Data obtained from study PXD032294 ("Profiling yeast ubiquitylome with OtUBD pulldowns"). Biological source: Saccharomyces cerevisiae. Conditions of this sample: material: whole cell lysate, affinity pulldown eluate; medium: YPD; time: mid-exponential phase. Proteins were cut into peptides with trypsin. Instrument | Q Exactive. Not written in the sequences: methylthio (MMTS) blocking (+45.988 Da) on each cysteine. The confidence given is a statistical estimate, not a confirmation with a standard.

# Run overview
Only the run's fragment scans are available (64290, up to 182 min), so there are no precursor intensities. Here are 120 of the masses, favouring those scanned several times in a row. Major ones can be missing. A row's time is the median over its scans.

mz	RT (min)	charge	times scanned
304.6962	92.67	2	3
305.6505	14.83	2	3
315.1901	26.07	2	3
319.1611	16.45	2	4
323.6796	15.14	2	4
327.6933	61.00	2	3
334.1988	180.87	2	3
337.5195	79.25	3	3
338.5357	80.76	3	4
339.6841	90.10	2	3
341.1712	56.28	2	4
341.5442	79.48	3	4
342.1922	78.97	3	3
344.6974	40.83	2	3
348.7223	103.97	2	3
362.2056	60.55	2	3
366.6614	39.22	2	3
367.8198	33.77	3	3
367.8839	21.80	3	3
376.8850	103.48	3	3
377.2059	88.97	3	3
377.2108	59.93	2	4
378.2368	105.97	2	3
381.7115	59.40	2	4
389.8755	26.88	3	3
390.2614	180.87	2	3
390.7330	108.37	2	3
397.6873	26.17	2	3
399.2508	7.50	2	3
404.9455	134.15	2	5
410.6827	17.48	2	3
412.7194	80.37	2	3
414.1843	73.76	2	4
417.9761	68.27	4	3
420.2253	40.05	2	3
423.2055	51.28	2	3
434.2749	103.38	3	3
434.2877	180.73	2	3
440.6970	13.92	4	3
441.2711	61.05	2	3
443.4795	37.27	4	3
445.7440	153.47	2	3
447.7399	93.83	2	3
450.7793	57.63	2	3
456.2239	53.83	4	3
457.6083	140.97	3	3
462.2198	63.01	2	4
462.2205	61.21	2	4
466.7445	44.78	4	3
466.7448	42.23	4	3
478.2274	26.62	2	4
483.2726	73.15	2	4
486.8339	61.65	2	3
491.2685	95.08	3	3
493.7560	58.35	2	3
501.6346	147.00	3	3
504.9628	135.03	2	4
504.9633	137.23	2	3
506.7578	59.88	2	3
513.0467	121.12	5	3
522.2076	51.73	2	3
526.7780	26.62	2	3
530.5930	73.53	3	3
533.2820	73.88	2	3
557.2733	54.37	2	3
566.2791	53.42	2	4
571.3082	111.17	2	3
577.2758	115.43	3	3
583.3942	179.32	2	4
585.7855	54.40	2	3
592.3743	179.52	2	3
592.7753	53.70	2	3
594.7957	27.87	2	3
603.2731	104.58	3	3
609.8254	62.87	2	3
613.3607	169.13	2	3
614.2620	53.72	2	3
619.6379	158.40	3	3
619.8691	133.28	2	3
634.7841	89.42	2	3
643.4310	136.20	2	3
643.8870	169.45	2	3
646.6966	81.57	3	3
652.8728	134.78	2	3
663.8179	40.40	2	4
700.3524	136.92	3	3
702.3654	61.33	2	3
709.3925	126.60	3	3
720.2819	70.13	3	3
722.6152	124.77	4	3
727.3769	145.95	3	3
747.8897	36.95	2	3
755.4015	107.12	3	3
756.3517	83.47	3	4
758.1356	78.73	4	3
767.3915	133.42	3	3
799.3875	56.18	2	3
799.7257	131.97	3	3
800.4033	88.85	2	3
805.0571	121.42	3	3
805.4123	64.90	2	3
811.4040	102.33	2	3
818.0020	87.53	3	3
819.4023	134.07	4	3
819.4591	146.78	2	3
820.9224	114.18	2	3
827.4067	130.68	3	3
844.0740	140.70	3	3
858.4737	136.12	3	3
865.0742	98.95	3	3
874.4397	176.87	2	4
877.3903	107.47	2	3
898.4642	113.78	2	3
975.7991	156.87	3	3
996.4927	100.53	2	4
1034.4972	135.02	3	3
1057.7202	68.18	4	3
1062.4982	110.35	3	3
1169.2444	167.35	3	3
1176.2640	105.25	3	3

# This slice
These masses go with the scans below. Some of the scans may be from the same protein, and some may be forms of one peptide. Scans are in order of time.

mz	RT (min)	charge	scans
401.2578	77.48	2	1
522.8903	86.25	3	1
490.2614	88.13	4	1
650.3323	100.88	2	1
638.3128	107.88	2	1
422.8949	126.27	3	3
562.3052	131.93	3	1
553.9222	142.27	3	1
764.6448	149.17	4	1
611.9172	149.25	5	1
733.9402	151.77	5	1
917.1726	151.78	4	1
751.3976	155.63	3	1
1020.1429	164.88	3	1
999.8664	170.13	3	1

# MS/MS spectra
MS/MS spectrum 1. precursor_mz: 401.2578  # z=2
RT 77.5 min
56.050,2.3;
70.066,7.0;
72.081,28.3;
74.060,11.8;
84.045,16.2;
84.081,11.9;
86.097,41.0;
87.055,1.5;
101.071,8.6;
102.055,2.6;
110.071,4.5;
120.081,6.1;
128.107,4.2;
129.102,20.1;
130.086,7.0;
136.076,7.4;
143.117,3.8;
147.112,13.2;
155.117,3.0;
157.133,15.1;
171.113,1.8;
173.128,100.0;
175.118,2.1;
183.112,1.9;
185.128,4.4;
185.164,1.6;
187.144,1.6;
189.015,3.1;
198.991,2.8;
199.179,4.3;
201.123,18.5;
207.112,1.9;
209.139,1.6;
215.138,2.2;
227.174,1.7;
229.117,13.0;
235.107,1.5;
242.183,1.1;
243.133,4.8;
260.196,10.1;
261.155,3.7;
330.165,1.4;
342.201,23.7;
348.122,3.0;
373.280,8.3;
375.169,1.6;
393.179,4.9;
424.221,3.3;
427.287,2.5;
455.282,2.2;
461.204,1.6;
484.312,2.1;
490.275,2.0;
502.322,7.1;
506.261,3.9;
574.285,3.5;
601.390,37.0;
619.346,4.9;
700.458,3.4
Sequences that fit: {"TVVELIK": "almost certain"}
Fragment ions: imm(V) (72.081) | a1+ (74.060) | imm(E-H2O) (84.045) | imm(K-NH3) (84.081) | imm(L/I) (86.097) | imm(E) (102.055) | y1-H2O+ (129.102) | y1-NH3+ (130.086) | y1+ (147.112) | a2+ (173.128) | b2-H2O+ (183.112) | int. LI-CO (199.179) | b2+ (201.123) | int. EL-CO (215.138) | int. LI (227.174) | int. VE (229.117) | y2-H2O+ (242.183) | int. EL (243.133) | y2+ (260.196) | int. VEL (342.201) | y3+ (373.280) | int. VELI (455.282) | y4-H2O+ (484.312) | y4+ (502.322) | y5+ (601.390) | y6+ (700.458)

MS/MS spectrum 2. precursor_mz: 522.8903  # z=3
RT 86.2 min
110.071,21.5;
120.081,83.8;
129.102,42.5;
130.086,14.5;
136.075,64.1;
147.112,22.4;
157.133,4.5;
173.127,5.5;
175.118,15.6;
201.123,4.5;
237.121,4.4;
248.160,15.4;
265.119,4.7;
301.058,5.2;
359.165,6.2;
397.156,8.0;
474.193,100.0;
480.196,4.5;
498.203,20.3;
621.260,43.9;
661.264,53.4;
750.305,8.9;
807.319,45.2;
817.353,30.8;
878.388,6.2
Sequences that fit: {"RSDDFEGVYTCTK": "almost certain"}
Fragment ions: imm(F) (120.081) | y1-H2O+ (129.102) | y1-NH3+ (130.086) | imm(Y) (136.075) | y1+ (147.112) | int. YT-CO (237.121) | y2+ (248.160) | int. YT (265.119) | b3+ (359.165) | y3+ (397.156) | b4+ (474.193) | y4-H2O+ (480.196) | y4+ (498.203) | b5+ (621.260) | y5+ (661.264) | b6+ (750.305) | b7+ (807.319) | y7+ (817.353)

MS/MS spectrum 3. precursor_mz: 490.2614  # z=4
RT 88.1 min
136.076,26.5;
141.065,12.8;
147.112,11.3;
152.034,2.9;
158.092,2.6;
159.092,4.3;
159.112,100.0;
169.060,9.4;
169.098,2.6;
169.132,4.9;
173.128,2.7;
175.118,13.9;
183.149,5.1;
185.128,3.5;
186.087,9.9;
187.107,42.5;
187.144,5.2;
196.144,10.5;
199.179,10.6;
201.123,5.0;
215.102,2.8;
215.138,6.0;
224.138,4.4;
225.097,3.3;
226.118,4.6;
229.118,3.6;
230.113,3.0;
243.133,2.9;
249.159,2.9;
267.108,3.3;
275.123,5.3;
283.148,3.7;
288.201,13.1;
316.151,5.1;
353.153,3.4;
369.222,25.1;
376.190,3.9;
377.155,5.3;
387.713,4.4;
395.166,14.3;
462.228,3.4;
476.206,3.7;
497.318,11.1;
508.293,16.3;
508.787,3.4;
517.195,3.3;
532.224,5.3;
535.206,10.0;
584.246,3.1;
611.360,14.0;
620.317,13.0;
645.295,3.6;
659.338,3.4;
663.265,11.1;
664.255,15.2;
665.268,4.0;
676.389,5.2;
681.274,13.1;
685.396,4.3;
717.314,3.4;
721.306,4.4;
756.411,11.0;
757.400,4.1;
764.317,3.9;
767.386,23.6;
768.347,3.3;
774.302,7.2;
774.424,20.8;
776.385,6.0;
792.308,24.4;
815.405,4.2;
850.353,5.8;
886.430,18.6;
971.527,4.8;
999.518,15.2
Sequences that fit: {"ANPDRFEIGAIYNKPPR": "highly likely"}
Fragment ions: imm(Y) (136.076) | a2+ (158.092) | b2-NH3+ (169.060) | y1+ (175.118) | b2+ (186.087) | y4++ (249.159) | y3+ (369.222) | y6++ (387.713) | y4+ (497.318) | y5+ (611.360) | int. PDRFE (645.295) | y6-NH3+ (757.400) | y6+ (774.424)

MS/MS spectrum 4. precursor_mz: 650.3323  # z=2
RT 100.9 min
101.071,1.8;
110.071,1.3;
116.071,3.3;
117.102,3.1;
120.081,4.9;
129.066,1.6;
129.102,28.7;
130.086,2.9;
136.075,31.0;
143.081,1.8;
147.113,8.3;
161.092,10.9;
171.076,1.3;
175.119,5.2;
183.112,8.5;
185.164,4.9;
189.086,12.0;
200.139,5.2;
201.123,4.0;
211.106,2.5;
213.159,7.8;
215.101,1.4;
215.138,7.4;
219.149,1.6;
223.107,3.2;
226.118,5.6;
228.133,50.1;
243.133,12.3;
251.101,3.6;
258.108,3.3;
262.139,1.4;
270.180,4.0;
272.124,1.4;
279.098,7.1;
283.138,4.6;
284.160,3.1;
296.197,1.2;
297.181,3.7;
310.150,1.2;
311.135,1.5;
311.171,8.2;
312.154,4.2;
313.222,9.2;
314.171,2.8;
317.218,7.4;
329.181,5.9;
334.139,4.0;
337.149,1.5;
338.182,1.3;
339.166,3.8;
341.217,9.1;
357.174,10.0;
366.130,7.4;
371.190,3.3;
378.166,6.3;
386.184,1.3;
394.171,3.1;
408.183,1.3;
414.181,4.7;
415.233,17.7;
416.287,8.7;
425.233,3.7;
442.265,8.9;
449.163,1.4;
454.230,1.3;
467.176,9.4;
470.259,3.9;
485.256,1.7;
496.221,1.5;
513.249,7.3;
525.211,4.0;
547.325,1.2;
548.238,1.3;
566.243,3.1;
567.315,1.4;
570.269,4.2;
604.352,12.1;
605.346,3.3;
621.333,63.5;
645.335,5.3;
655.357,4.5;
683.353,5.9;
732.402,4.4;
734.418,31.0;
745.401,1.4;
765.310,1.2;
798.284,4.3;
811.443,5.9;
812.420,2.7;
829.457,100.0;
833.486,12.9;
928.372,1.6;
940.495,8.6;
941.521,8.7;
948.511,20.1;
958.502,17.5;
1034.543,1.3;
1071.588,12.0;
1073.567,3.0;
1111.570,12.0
Sequences that fit: {"TSYDVLPVSYR": "almost certain"}
Fragment ions: imm(Y) (136.075) | a2+ (161.092) | b2-H2O+ (171.076) | y1+ (175.119) | b2+ (189.086) | int. PVS (284.160) | y5++ (311.171) | b3-H2O+ (334.139) | y2+ (338.182) | int. SYD (366.130) | int. YDV (378.166) | y3-NH3+ (408.183) | b4-H2O+ (449.163) | b4+ (467.176) | b5-H2O+ (548.238) | b5+ (566.243) | y5+ (621.333) | y6+ (734.418) | y7+ (833.486) | y8+ (948.511) | y9+ (1111.570)

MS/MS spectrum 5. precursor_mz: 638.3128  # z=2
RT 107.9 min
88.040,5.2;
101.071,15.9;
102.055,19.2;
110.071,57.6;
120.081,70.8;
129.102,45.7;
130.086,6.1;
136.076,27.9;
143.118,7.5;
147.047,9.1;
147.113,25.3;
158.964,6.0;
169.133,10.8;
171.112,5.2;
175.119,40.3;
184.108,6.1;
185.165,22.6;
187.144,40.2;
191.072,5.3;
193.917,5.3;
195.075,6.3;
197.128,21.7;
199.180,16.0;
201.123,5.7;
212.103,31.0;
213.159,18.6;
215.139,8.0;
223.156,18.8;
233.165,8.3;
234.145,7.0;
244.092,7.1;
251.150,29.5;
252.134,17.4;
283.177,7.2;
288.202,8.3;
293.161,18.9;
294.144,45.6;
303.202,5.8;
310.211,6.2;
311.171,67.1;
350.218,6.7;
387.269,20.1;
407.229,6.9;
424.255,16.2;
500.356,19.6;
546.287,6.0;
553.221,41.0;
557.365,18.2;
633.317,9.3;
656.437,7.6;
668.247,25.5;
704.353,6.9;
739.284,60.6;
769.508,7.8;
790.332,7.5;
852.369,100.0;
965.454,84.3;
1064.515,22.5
Sequences that fit: {"NPVILADACASR": "almost certain"}
Fragment ions: imm(D) (88.040) | int. PV-CO (169.133) | y1+ (175.119) | a2+ (184.108) | int. VI-CO (185.165) | b2-NH3+ (195.075) | int. PV (197.128) | b2+ (212.103) | int. VI (213.159) | a3+ (283.177) | b3-H2O+ (293.161) | b3-NH3+ (294.144) | int. PVI (310.211) | b3+ (311.171) | b4-NH3+ (407.229) | b4+ (424.255) | y5+ (553.221) | y6+ (668.247) | y7+ (739.284) | y8+ (852.369) | y9+ (965.454) | y10+ (1064.515)

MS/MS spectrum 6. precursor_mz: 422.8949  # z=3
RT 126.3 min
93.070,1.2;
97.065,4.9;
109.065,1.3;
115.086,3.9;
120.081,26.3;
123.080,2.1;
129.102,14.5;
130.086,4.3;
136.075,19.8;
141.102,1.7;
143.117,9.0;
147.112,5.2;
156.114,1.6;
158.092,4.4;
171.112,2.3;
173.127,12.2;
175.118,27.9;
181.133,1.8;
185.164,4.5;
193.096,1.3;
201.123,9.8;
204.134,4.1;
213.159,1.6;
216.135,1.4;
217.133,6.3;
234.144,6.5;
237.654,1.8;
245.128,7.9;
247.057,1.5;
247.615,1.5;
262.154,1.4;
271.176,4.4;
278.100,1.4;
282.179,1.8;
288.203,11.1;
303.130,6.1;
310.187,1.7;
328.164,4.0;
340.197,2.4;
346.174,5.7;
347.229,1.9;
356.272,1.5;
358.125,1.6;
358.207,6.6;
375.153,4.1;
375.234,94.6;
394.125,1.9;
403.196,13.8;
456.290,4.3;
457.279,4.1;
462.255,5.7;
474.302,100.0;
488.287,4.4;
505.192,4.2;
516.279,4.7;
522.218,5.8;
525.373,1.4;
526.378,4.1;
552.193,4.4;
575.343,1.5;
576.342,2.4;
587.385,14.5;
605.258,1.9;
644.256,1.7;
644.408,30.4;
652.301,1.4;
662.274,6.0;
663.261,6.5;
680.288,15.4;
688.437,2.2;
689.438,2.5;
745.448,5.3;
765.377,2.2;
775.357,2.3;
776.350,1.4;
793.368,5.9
Sequences that fit: {"KCPFTGLVSIR": "almost certain"}
Fragment ions: imm(F) (120.081) | int. GL-CO (143.117) | y1-NH3+ (158.092) | int. GL (171.112) | int. SI-CO (173.127) | y1+ (175.118) | int. LV-CO (185.164) | int. SI (201.123) | int. LV (213.159) | int. PF-CO (217.133) | y4++ (237.654) | int. PF (245.128) | int. CP (247.057) | y2-NH3+ (271.176) | b2+ (278.100) | y2+ (288.203) | b5-H2O++ (303.130) | int. PFT-H2O (328.164) | int. PFT (346.174) | b3-NH3+ (358.125) | y3-NH3+ (358.207) | b3+ (375.153) | y3+ (375.234) | int. CPF (394.125) | int. PFTG (403.196) | y4-H2O+ (456.290) | y4-NH3+ (457.279) | y4+ (474.302) | b4-NH3+ (505.192) | int. PFTGL (516.279) | b4+ (522.218) | y5+ (587.385) | b5-H2O+ (605.258) | y6+ (644.408) | b6-H2O+ (662.274) | b6-NH3+ (663.261) | b6+ (680.288) | y7+ (745.448) | a7+ (765.377) | b7-H2O+ (775.357) | b7-NH3+ (776.350) | b7+ (793.368)

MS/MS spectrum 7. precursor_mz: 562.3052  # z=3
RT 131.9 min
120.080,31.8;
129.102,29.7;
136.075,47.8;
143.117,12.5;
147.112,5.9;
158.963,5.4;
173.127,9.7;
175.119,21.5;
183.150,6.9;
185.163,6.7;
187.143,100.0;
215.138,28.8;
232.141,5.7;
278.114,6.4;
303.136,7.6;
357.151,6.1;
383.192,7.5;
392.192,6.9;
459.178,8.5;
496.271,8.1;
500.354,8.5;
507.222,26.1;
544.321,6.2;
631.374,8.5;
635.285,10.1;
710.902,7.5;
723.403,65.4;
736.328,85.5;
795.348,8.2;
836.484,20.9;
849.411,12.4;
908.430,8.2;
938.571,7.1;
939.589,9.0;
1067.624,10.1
Sequences that fit: {"IPIGDLNIITQDNMK": "almost certain"}
Fragment ions: y1-H2O+ (129.102) | y1+ (147.112) | a2+ (183.150) | int. PIGD (383.192) | y3+ (392.192) | int. TQDN (459.178) | b5+ (496.271) | y4+ (507.222) | y5+ (635.285) | b7+ (723.403) | y6+ (736.328) | b8+ (836.484) | y7+ (849.411)

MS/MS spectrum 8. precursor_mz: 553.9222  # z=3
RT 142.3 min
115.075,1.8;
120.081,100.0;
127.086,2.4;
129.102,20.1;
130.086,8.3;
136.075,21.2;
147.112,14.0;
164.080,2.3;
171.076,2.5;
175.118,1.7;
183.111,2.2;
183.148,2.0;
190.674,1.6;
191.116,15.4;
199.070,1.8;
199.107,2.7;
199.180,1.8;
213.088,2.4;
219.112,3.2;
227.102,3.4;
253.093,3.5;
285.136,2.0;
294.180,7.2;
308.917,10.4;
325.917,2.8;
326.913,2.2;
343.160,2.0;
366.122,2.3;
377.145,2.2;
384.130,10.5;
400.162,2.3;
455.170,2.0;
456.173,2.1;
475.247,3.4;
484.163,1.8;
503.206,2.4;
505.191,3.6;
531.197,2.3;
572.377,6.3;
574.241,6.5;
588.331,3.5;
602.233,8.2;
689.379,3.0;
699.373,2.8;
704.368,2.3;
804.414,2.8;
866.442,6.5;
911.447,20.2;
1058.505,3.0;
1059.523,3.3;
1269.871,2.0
Sequences that fit: {"FAMDHFPDYELFK": "almost certain"}
Fragment ions: imm(F) (120.081) | y1-H2O+ (129.102) | y1-NH3+ (130.086) | imm(Y) (136.075) | y1+ (147.112) | a2+ (191.116) | int. PD (213.088) | b2+ (219.112) | int. DH (253.093) | int. HF (285.136) | y2+ (294.180) | int. MDH (384.130) | int. DHF (400.162) | int. AMDH (455.170) | int. PDYE (505.191) | int. MDHF (531.197) | a5+ (574.241) | b5+ (602.233) | y5+ (699.373) | y7+ (911.447) | y8+ (1058.505)

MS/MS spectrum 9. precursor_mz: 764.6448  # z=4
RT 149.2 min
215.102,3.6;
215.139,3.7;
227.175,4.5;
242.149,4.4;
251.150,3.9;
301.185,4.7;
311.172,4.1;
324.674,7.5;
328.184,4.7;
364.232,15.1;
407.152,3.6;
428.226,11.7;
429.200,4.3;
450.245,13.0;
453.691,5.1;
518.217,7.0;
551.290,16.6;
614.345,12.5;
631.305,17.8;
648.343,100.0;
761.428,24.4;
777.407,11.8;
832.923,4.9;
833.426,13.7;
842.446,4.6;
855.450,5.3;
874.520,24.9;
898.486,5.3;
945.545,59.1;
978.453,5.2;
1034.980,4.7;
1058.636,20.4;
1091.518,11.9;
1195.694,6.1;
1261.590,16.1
Sequences that fit: {"LIHGPHAEYNEIQGWDHLALLPTFGAR": "almost certain"}
Fragment ions: b2+ (227.175) | int. IQ (242.149) | int. IH (251.150) | y6++ (324.674) | b6++ (328.184) | b3+ (364.232) | int. EYN (407.152) | b8++ (428.226) | int. HGPH (429.200) | y4+ (450.245) | y5+ (551.290) | b11++ (631.305) | y6+ (648.343) | y7+ (761.428) | y14++ (777.407) | y15-NH3++ (832.923) | b8+ (855.450) | y8+ (874.520) | y9+ (945.545) | y10+ (1058.636) | b19++ (1091.518) | y11+ (1195.694) | b11+ (1261.590)

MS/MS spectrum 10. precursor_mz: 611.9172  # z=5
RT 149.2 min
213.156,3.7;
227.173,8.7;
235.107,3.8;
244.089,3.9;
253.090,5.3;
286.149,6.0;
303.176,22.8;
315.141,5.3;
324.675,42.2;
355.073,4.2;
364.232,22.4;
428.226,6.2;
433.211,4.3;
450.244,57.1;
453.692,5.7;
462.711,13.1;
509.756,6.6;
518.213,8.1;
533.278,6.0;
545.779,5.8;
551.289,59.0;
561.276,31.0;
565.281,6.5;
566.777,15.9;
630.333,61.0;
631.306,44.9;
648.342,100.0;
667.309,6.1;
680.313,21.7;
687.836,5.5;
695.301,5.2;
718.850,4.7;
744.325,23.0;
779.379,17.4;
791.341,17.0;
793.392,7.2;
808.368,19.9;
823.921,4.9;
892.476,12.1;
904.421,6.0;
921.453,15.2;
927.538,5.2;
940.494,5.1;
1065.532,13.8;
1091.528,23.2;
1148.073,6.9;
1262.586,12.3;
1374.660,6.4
The same neutral mass as scan 9, at another charge and at about the same time. Shared peaks include that scan's b2+, b3+, b8++, b19++, y4+, y5+, y6+ and y6++.
Sequences that fit: {"LIHGPHAEYNEIQGWDHLALLPTFGAR": "almost certain"}
Fragment ions: b2+ (227.173) | int. NE (244.089) | int. DH (253.090) | y3-NH3+ (286.149) | y3+ (303.176) | y6++ (324.675) | b3+ (364.232) | b8++ (428.226) | y4+ (450.244) | b9++ (509.756) | y5-H2O+ (533.278) | y5+ (551.289) | b10++ (566.777) | y6-H2O+ (630.333) | y6+ (648.342) | b12++ (687.836) | y9-H2O+ (927.538) | b19++ (1091.528) | b20++ (1148.073) | b12+ (1374.660)

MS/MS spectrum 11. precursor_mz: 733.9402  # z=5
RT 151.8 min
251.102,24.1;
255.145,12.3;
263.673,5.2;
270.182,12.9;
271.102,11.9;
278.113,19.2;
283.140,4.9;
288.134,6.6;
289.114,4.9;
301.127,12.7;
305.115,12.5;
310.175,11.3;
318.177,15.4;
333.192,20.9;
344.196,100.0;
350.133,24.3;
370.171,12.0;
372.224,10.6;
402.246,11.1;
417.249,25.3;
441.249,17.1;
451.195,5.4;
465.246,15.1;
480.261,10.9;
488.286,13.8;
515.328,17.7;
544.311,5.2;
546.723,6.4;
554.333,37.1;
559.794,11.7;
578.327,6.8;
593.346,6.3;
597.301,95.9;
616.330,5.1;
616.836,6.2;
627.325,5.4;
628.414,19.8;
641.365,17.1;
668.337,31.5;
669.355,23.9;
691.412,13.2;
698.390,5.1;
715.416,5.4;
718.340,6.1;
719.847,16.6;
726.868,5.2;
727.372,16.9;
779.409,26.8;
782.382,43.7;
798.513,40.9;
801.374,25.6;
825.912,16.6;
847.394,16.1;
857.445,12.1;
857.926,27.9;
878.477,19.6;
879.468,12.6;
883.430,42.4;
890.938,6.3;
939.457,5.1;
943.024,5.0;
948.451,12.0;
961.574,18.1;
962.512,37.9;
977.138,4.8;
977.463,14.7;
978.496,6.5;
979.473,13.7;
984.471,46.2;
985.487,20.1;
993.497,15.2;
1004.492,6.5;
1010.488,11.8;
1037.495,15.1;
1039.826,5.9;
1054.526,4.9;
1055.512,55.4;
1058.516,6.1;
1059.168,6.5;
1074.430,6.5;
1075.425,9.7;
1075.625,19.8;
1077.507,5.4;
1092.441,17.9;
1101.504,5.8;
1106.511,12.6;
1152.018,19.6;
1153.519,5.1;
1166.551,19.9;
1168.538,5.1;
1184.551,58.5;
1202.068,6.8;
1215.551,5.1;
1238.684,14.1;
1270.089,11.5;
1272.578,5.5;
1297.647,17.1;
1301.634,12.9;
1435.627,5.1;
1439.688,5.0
Sequences that fit: {"DAYSGGSVNLYHVTEDGWIYHGNHDVGELFWK": "almost certain"}
Fragment ions: y2+ (333.192) | b3+ (350.133) | y3+ (480.261) | y4+ (593.346) | y12++ (719.847) | y6+ (779.409) | y13++ (801.374) | y14++ (857.926) | y7+ (878.477) | y24+++ (977.138) | y16++ (979.473) | y8+ (993.497) | y18++ (1101.504) | y19++ (1152.018) | y21++ (1270.089) | y11+ (1301.634) | b26-NH3++ (1435.627)

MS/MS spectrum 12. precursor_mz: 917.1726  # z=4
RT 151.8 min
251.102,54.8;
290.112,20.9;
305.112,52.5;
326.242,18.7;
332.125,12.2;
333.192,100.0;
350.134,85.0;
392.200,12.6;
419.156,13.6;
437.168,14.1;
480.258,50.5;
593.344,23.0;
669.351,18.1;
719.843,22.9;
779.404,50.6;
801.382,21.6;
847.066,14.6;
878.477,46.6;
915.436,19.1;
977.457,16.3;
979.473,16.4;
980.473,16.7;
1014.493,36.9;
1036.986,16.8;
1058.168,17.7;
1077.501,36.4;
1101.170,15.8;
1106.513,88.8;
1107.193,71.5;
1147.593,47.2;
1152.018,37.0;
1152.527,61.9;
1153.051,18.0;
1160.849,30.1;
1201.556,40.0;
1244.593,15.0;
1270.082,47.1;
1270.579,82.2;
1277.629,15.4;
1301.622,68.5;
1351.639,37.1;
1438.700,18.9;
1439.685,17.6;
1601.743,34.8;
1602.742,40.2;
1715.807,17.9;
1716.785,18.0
The same neutral mass as scan 11, at another charge and at about the same time. The peaks in common include scan 11's y6+, y7+, y11+, y12++, y13++, y16++, y19++ and y21++.
Sequences that fit: {"DAYSGGSVNLYHVTEDGWIYHGNHDVGELFWK": "almost certain"}
Fragment ions: int. YS (251.102) | b3-H2O+ (332.125) | y2+ (333.192) | b3+ (350.134) | b4-H2O+ (419.156) | b4+ (437.168) | y3+ (480.258) | y4+ (593.344) | y12++ (719.843) | y6+ (779.404) | y13++ (801.382) | y21+++ (847.066) | y7+ (878.477) | y16++ (979.473) | y17++ (1036.986) | y27+++ (1058.168) | y19++ (1152.018) | y19++ M+1 (1152.527) | y20++ (1201.556) | y10+ (1244.593) | y21++ (1270.082) | y21++ M+1 (1270.579) | y11+ (1301.622) | y22++ (1351.639) | y12+ (1438.700) | y13+ (1601.743) | y13+ M+1 (1602.742)

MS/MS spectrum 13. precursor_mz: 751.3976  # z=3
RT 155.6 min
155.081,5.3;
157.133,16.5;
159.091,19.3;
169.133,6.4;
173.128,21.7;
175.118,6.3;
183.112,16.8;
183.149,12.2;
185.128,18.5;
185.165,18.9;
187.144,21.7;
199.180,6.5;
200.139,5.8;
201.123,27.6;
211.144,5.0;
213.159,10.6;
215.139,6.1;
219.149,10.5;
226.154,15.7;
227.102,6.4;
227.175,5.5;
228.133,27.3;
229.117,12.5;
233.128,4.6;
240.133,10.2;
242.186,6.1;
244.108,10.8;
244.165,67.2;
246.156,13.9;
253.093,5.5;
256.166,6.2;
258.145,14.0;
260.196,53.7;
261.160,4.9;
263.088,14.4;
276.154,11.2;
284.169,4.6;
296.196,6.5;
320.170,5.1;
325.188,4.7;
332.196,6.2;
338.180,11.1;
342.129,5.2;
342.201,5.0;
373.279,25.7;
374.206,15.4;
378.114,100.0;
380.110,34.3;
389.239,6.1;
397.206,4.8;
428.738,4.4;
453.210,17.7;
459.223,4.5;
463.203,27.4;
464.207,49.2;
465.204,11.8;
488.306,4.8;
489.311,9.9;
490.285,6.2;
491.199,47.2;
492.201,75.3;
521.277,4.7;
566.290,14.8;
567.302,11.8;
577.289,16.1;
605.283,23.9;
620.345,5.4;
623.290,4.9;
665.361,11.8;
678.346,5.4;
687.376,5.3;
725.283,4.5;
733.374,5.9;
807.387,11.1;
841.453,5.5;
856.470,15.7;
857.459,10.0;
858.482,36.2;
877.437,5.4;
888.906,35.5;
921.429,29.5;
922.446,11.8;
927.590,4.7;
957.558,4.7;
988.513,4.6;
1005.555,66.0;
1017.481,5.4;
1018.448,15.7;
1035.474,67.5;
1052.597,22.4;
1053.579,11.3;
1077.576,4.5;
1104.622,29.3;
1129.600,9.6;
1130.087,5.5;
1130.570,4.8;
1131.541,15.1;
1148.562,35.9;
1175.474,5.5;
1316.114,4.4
Sequences that fit: {"WGLKPYIFVLNNN(-nh3)GYTIEK": "about even", "WGLKPYIFVLNN(-nh3)NGYTIEK": "less likely"}
The site of the modification is ambiguous.
Fragment ions (best match): imm(W) (159.091) | b2+ (244.108) | y2-H2O+ (258.145) | y2+ (276.154) | int. PYI (374.206) | y3+ (389.239) | y4+ (490.285) | int. PYIF (521.277) | int. PYIFV (620.345) | y7+ (807.387) | b7-NH3+ (841.453) | b7+ (858.482) | y8+ (921.429) | b8+ (1005.555) | y9-NH3+ (1018.448) | y9+ (1035.474) | b9+ (1104.622) | y10-NH3+ (1131.541) | y10+ (1148.562)

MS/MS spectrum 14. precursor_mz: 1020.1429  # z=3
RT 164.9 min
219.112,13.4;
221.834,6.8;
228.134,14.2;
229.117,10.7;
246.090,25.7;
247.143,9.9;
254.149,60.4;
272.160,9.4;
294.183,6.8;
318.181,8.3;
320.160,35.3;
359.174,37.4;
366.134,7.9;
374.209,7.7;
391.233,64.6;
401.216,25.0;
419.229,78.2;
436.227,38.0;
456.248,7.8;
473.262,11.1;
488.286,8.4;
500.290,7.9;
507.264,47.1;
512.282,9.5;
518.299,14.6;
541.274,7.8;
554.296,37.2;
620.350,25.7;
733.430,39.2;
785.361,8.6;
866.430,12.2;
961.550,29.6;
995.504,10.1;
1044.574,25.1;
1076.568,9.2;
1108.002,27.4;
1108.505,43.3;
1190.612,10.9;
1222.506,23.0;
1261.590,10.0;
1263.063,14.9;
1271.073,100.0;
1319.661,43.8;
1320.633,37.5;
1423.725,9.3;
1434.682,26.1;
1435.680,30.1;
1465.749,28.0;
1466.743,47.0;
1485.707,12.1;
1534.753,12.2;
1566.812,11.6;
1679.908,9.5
Sequences that fit: none found

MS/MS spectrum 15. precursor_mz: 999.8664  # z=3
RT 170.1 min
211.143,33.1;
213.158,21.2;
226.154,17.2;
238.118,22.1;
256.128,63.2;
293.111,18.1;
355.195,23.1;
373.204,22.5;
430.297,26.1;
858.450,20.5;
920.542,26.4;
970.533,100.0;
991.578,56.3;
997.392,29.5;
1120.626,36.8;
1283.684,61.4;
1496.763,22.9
Sequences that fit: {"VSSVPIIDENGYLINVYEAYDVLGLIK selected as M+1": "about even", "VSSVPIIDEN(deam)GYLINVYEAYDVLGLIK": "less likely"}
The extra dalton could be deamidation or an isotope peak.
Fragment ions (best match): int. PI (211.143) | int. VL (213.158) | b3-H2O+ (256.128) | int. YE (293.111) | b4-H2O+ (355.195) | b4+ (373.204) | y4+ (430.297) | y8+ (920.542) | y9+ (991.578) | y10+ (1120.626) | y11+ (1283.684)

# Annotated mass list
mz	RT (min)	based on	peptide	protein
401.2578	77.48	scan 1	TVVELIK	PDC5
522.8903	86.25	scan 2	RSDDFEGVYTCTK	SNF4
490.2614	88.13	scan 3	ANPDRFEIGAIYNKPPR	PRI1
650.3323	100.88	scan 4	TSYDVLPVSYR	SNF4
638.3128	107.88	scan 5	NPVILADACASR	PDC5
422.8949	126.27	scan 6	KCPFTGLVSIR	RPS11A
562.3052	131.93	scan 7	IPIGDLNIITQDNMK	SNF4
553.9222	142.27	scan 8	FAMDHFPDYELFK	CIT2
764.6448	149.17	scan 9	LIHGPHAEYNEIQGWDHLALLPTFGAR	PDC5
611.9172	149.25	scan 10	LIHGPHAEYNEIQGWDHLALLPTFGAR	PDC5
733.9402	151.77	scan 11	DAYSGGSVNLYHVTEDGWIYHGNHDVGELFWK	PRE2
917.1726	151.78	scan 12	DAYSGGSVNLYHVTEDGWIYHGNHDVGELFWK	PRE2
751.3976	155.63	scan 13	WGLKPYIFVLNNN(-nh3)GYTIEK (uncertain)	PDC5, if the peptide is right
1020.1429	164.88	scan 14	unlabelled	-
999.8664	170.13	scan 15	VSSVPIIDENGYLINVYEAYDVLGLIK selected as M+1 (only a guess)	SNF4, if the peptide is right

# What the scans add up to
- Scans 1, 5, 9 and 10: 3 peptides of Pyruvate decarboxylase isozyme 2 (PDC5, P16467). These scans cover residues 203-209, 213-224 and 479-505 of its 563 residues. Scan 13 may belong here too.
- Scans 2, 4 and 7: 3 peptides of 5'-AMP-activated protein kinase subunit gamma (SNF4, P12904). These scans cover residues 30-40, 186-200 and 264-276 of its 322 residues. Scan 15 may belong here too.